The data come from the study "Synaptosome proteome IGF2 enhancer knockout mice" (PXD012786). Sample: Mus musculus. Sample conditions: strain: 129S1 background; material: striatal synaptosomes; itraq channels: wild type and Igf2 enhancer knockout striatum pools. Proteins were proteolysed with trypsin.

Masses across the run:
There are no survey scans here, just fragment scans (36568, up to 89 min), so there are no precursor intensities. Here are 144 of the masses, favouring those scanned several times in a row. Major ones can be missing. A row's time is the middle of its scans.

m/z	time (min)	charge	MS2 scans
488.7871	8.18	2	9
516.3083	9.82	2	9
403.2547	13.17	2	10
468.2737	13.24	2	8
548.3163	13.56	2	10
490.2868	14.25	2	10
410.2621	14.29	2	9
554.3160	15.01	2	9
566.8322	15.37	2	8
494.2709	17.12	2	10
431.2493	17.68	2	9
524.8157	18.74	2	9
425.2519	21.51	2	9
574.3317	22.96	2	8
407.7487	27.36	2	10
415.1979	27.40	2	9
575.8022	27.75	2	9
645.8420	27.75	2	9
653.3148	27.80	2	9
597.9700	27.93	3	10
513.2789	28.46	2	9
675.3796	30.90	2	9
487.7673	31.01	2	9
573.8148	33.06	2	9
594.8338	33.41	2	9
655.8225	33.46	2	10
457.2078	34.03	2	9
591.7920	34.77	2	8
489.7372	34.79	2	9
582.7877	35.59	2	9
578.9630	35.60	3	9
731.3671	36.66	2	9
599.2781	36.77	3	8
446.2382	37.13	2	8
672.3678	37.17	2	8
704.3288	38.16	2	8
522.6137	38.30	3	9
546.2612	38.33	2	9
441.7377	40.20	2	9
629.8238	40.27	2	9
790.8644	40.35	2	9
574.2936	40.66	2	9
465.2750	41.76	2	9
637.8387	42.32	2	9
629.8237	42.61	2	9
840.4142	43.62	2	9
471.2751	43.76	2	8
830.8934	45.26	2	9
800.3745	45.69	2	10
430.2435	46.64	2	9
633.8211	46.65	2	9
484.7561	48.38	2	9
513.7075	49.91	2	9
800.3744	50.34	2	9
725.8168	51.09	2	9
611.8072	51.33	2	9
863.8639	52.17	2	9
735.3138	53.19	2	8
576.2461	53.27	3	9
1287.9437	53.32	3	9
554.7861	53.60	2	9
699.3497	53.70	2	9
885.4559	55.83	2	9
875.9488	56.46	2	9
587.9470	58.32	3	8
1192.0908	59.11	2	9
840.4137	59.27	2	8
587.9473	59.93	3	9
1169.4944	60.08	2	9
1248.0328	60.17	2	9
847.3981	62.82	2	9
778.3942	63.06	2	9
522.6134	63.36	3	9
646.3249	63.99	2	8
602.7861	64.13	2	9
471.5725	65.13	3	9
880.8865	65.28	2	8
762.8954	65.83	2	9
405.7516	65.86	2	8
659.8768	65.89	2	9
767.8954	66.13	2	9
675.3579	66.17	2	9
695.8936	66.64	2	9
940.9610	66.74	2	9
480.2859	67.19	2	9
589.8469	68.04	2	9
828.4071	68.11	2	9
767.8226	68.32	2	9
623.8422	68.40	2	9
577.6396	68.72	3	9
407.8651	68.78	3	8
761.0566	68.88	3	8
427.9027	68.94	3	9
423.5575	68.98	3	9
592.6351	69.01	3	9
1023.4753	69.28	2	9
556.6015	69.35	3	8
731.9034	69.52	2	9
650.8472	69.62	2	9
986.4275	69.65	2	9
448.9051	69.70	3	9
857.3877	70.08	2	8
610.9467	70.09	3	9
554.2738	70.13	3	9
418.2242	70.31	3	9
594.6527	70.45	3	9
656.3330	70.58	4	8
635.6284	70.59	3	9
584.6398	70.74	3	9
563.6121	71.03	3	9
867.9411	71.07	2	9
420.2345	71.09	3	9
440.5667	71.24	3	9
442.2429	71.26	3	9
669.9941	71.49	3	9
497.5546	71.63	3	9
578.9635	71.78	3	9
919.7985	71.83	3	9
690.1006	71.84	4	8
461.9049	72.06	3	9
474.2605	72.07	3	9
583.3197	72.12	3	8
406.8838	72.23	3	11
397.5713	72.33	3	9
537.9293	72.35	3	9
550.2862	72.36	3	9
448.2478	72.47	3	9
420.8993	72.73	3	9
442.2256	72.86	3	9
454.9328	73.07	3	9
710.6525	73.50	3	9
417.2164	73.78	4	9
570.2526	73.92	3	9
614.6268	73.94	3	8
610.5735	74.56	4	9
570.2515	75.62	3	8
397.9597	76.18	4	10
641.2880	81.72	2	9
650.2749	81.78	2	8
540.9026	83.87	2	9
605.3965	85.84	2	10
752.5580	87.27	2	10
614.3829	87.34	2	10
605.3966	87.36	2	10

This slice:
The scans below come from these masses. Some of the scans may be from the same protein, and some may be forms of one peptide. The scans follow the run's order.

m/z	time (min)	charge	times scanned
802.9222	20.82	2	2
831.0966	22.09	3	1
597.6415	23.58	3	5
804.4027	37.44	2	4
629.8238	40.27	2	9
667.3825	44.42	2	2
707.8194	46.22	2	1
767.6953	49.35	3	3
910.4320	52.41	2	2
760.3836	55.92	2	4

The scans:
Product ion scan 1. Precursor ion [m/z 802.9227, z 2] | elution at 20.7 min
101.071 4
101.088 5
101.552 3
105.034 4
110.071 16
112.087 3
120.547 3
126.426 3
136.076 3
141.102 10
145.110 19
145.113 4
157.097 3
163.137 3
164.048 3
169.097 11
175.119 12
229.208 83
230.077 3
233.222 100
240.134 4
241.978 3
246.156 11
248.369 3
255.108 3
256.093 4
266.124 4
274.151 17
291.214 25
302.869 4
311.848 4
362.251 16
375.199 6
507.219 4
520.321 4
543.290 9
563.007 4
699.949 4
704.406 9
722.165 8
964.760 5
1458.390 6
Call: [iTRAQ4plex]-ETPAASEAPSSAAK[iTRAQ4plex]
Confidence: 99%
Fragment ions: 145.110 (intact tag), 240.134 (int(PAA)), 246.156 (a1), 274.151 (b1), 291.214 (y1), 362.251 (y2), 375.199 (b2), 520.321 (y4), 543.290 (b4), 704.406 (y6)

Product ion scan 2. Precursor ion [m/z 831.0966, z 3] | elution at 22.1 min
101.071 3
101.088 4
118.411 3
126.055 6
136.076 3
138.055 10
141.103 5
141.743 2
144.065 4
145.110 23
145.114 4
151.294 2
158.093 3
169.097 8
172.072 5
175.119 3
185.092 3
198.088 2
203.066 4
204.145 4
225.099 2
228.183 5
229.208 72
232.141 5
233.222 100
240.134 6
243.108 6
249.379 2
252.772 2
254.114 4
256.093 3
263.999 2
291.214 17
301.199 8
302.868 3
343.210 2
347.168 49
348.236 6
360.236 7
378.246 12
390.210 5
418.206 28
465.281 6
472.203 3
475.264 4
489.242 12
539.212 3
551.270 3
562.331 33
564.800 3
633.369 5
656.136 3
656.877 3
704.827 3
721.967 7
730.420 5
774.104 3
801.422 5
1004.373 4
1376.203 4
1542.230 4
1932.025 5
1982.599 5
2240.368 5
Call: [iTRAQ4plex]-SDAAPAASDSK[iTRAQ4plex]PSSAEPAPSSK[iTRAQ4plex] via the M+1 peak
Confidence: 90%
Fragment ions: 145.110 (intact tag), 204.145 (a1), 232.141 (b1), 240.134 (int(AAP)), 291.214 (y1), 347.168 (b2), 360.236 (y2-H2O), 378.246 (y2), 390.210 (a3), 418.206 (b3), 465.281 (y3), 472.203 (int(PSSAE)), 475.264 (int(DSK[iTRAQ4plex])), 489.242 (b4), 562.331 (y4), 633.369 (y5), 730.420 (y6)

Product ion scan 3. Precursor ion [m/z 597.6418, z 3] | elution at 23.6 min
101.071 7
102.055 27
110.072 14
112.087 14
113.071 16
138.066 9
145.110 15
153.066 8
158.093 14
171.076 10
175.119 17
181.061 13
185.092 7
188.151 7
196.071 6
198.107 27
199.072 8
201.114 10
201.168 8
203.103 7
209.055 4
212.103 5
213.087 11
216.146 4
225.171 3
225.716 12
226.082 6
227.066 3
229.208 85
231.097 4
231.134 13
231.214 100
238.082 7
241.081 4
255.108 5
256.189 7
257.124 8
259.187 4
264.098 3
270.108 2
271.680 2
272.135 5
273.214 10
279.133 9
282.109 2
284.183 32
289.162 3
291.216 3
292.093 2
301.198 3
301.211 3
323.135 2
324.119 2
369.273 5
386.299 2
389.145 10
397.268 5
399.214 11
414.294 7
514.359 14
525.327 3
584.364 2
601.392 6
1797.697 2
Call: [iTRAQ4plex]-RLQSIGTENTEENR
Confidence: 90%
Fragment ions: 101.071 (imm. Q), 102.055 (imm. E), 112.087 (imm. R-NH3), 145.110 (intact tag), 158.093 (y1-NH3), 175.119 (y1), 271.680 (b3(2+)), 272.135 (y2-NH3), 273.214 (a1), 289.162 (y2), 301.211 (b1), 386.299 (a2), 397.268 (b2-NH3), 414.294 (b2), 514.359 (a3), 525.327 (b3-NH3)

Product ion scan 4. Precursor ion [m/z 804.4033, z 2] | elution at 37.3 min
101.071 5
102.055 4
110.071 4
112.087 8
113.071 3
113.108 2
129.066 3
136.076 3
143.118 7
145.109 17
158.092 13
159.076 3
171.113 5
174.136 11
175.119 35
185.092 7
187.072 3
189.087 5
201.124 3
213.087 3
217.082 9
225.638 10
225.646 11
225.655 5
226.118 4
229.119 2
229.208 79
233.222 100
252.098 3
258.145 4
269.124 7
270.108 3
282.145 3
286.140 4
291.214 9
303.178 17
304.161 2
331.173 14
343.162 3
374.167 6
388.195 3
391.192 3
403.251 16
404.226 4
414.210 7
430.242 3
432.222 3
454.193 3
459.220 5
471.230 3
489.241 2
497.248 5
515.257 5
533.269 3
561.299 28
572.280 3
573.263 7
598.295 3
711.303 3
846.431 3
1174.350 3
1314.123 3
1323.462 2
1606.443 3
Call: [iTRAQ4plex]-GETTTQGLDGLSER
Confidence: 99%
Fragment ions: 101.071 (imm. Q), 102.055 (imm. E), 112.087 (imm. R-NH3), 145.109 (intact tag), 158.092 (y1-NH3), 174.136 (a1), 175.119 (y1), 258.145 (int(GLS)), 286.140 (int(GLD)), 303.178 (a2), 304.161 (y2), 331.173 (b2), 343.162 (int(GLDG)), 374.167 (y3-NH3), 391.192 (y3), 404.226 (a3), 414.210 (b3-H2O), 432.222 (b3), 515.257 (b4-H2O), 533.269 (b4), 561.299 (y5), 846.431 (y8)

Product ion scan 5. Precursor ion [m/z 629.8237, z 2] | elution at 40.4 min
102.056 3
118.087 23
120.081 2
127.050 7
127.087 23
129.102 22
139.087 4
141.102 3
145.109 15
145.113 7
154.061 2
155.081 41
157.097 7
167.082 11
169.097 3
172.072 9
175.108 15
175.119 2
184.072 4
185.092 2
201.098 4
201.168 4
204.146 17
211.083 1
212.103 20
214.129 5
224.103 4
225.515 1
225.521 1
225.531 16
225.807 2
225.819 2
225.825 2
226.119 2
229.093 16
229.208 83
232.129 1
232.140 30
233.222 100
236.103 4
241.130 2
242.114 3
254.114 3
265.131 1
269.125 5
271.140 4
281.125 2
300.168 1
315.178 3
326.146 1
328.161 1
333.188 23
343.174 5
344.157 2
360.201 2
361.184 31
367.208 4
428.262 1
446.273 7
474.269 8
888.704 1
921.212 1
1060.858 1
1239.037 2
Call: [iTRAQ4plex]-SELPSSAPGGGGV
Confidence: 99%
Fragment ions: 102.056 (imm. E), 118.087 (y1), 145.109 (intact tag), 157.097 (y2-H2O), 172.072 (int(GGG)), 175.108 (y2), 204.146 (a1), 212.103 (int(PGG)), 226.119 (int(APG)), 229.093 (int(GGGG)), 232.129 (y3), 232.140 (b1), 269.125 (int(PGGG)), 271.140 (y4-H2O), 326.146 (int(PGGGG)), 333.188 (a2), 343.174 (b2-H2O), 361.184 (b2), 446.273 (a3), 474.269 (b3)

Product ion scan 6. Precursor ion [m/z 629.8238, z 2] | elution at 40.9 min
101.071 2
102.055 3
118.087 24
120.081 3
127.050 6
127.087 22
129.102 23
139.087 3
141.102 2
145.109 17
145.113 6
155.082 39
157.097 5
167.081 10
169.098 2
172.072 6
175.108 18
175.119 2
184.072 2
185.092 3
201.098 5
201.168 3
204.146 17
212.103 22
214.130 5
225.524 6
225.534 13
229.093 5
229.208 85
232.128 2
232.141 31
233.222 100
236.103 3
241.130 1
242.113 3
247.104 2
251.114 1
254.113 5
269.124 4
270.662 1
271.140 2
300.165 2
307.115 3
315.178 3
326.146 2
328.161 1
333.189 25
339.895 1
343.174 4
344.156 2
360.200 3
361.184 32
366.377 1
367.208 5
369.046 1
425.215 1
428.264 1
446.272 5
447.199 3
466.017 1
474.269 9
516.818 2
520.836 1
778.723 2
The same precursor as scan 5 and at about the same time. Shared peaks include scan 5's b1, b2, b3, y1, y2 and y3.
Call: [iTRAQ4plex]-SELPSSAPGGGGV
Confidence: 99%
Fragment ions: 102.055 (imm. E), 118.087 (y1), 145.109 (intact tag), 157.097 (y2-H2O), 172.072 (int(GGG)), 175.108 (y2), 204.146 (a1), 212.103 (int(PGG)), 229.093 (int(GGGG)), 232.128 (y3), 232.141 (b1), 269.124 (int(PGGG)), 271.140 (y4-H2O), 326.146 (int(PGGGG)), 333.189 (a2), 343.174 (b2-H2O), 361.184 (b2), 446.272 (a3), 474.269 (b3)

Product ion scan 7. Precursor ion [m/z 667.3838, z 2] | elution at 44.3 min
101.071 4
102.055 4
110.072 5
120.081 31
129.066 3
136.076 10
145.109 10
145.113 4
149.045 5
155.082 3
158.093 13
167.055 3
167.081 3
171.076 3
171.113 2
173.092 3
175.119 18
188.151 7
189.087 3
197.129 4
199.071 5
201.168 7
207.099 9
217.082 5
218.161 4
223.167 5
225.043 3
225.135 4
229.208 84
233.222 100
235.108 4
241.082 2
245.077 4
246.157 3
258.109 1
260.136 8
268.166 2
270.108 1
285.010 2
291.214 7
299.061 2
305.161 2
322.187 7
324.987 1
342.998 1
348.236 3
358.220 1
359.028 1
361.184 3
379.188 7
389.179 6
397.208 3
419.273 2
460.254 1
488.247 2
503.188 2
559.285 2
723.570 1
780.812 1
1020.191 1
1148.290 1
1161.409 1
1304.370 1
Call: [iTRAQ4plex]-N[Deamidated]EVAALTAAGK[iTRAQ4plex]
Confidence: 65%
Other candidates: [iTRAQ4plex]-DIDILNSAGK[iTRAQ4plex] (prob. 5%)
Fragment ions, assuming the first: 102.055 (imm. E), 145.109 (intact tag), 260.136 (b1), 291.214 (y1), 348.236 (y2), 361.184 (a2), 389.179 (b2), 419.273 (y3), 460.254 (a3), 488.247 (b3), 559.285 (b4)

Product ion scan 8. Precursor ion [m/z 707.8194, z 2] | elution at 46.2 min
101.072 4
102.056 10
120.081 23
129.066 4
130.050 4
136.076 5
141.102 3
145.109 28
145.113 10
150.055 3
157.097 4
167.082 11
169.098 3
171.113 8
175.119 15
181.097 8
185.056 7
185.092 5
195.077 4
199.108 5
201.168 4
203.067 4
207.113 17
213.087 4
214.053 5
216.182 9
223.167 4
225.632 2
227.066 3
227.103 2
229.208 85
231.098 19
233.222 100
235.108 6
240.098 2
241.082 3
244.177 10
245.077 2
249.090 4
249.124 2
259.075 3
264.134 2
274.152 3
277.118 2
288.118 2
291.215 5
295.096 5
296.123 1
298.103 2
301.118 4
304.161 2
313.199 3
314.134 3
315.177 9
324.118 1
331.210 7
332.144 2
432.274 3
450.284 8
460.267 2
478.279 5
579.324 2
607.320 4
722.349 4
Call: [iTRAQ4plex]-VSFEMDEEER
Confidence: 80%
Fragment ions: 102.056 (imm. E), 120.081 (imm. F), 145.109 (intact tag), 175.119 (y1), 216.182 (a1), 244.177 (b1), 304.161 (y2), 313.199 (b2-H2O), 331.210 (b2), 450.284 (a3), 460.267 (b3-H2O), 478.279 (b3), 579.324 (a4), 607.320 (b4)

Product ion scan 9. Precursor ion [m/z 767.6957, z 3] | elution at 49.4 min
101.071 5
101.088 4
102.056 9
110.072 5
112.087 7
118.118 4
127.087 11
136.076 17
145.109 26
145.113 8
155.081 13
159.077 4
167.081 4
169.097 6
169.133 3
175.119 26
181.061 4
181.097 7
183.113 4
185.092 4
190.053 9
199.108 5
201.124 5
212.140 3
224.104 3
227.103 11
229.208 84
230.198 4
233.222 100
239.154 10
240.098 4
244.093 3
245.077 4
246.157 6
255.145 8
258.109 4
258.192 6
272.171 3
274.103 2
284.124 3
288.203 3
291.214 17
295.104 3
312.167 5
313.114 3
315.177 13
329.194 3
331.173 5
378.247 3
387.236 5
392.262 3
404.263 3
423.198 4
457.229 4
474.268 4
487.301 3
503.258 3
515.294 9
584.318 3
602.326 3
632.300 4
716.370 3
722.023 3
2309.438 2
Call: [iTRAQ4plex]-LEQSNVPEGPGSGTGDESSGPR
Confidence: 90%
Fragment ions: 101.071 (imm. Q), 102.056 (imm. E), 112.087 (imm. R-NH3), 145.109 (intact tag), 175.119 (y1), 230.198 (a1), 255.145 (y2-NH3), 258.192 (b1), 272.171 (y2), 312.167 (y3-NH3), 329.194 (y3), 387.236 (b2), 487.301 (a3), 503.258 (y5), 515.294 (b3), 584.318 (b4-H2O), 602.326 (b4), 632.300 (y6), 716.370 (b5)

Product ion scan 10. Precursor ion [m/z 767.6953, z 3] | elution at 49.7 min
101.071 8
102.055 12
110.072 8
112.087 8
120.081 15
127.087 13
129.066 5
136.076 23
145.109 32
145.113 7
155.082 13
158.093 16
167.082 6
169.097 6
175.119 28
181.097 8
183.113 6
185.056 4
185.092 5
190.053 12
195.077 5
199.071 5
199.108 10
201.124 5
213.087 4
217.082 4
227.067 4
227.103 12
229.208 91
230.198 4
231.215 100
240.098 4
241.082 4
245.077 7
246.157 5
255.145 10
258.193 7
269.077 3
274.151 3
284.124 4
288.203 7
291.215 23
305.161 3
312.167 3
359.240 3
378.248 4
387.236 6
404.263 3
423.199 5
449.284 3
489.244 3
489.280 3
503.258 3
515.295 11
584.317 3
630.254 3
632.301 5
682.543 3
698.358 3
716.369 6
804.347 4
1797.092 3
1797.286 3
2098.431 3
The same precursor as scan 9 and at about the same time. Shared peaks include scan 9's b1, b2, b3, b5, y1, y5 and y6.
Call: [iTRAQ4plex]-LEQSNVPEGPGSGTGDESSGPR
Confidence: 90%
Fragment ions: 101.071 (imm. Q), 102.055 (imm. E), 112.087 (imm. R-NH3), 145.109 (intact tag), 158.093 (y1-NH3), 175.119 (y1), 230.198 (a1), 255.145 (y2-NH3), 258.193 (b1), 312.167 (y3-NH3), 359.240 (a2), 387.236 (b2), 503.258 (y5), 515.295 (b3), 584.317 (b4-H2O), 632.301 (y6), 698.358 (b5-H2O), 716.369 (b5), 804.347 (y8)

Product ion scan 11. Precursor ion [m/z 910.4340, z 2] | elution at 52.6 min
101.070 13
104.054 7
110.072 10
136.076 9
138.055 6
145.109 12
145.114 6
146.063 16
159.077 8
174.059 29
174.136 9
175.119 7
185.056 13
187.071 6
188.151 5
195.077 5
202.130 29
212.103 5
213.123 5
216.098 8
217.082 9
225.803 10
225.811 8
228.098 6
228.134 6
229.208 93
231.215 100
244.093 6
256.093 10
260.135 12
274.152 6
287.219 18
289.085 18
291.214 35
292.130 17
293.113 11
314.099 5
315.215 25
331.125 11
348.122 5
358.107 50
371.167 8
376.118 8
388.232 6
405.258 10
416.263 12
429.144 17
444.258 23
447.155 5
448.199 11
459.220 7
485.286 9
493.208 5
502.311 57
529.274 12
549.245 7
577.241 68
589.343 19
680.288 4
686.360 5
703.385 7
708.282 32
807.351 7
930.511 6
Call: [Acetyl]-MDSASQDINLNSPNK[iTRAQ4plex]
Confidence: 99%
Fragment ions: 101.070 (imm. Q), 104.054 (imm. M), 145.109 (intact tag), 146.063 (a1), 174.059 (b1), 289.085 (b2), 291.214 (y1), 331.125 (int(SQD)), 348.122 (a3), 358.107 (b3-H2O), 376.118 (b3), 388.232 (y2-NH3), 405.258 (y2), 429.144 (b4-H2O), 447.155 (b4), 485.286 (y3-NH3), 502.311 (y3), 589.343 (y4), 686.360 (y5-NH3), 703.385 (y5), 930.511 (y7)

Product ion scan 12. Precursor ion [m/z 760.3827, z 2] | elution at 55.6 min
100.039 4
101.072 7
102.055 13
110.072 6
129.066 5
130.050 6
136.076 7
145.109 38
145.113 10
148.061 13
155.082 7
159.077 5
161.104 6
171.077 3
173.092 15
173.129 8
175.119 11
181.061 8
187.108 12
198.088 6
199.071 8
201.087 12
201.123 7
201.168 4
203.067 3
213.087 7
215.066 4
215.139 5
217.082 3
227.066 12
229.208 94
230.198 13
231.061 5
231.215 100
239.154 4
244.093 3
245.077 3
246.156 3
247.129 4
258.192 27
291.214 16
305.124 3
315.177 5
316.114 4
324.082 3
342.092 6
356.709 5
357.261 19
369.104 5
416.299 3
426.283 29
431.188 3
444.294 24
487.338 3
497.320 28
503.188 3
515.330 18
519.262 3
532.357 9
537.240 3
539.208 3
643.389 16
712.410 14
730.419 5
Call: [iTRAQ4plex]-IVSAQSLAEDDVE
Confidence: 99%
Fragment ions: 101.072 (imm. Q), 102.055 (imm. E), 130.050 (y1-H2O), 145.109 (intact tag), 148.061 (y1), 230.198 (a1), 247.129 (y2), 258.192 (b1), 316.114 (int(AED)), 357.261 (b2), 416.299 (a3), 426.283 (b3-H2O), 444.294 (b3), 487.338 (a4), 497.320 (b4-H2O), 515.330 (b4), 643.389 (b5), 712.410 (b6-H2O), 730.419 (b6)

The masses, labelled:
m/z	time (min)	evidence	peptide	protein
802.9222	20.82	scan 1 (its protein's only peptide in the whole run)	[iTRAQ4plex]-ETPAASEAPSSAAK[iTRAQ4plex]	Basp1 (rests on one peptide)
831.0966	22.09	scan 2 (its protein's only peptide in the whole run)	[iTRAQ4plex]-SDAAPAASDSK[iTRAQ4plex]PSSAEPAPSSK[iTRAQ4plex] via the M+1 peak	Basp1 (rests on one peptide)
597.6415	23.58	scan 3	[iTRAQ4plex]-RLQSIGTENTEENR	Aldoa
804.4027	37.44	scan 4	[iTRAQ4plex]-GETTTQGLDGLSER	Aldoa
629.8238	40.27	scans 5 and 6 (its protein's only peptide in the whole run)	[iTRAQ4plex]-SELPSSAPGGGGV	Fxyd7 (rests on one peptide)
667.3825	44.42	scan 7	[iTRAQ4plex]-N[Deamidated]EVAALTAAGK[iTRAQ4plex] (uncertain)	Atp5f1c, if the peptide is right
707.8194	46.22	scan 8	[iTRAQ4plex]-VSFEMDEEER (uncertain)	Chchd6, if the peptide is right
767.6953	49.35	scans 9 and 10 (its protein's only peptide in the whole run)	[iTRAQ4plex]-LEQSNVPEGPGSGTGDESSGPR	Sptbn2 (rests on one peptide)
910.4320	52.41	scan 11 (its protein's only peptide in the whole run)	[Acetyl]-MDSASQDINLNSPNK[iTRAQ4plex]	Tpd52l2 (rests on one peptide)
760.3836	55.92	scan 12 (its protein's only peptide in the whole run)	[iTRAQ4plex]-IVSAQSLAEDDVE	Tomm20 (rests on one peptide)

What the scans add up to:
- Scans 1 and 2: 2 peptides of Brain acid soluble protein 1 (Basp1, Q91XV3). These scans cover residues 160-195 of its 226 residues.
- Scans 3 and 4: 2 peptides of Fructose-bisphosphate aldolase A (Aldoa, P05064). These scans cover residues 43-56 and 121-134 of its 364 residues.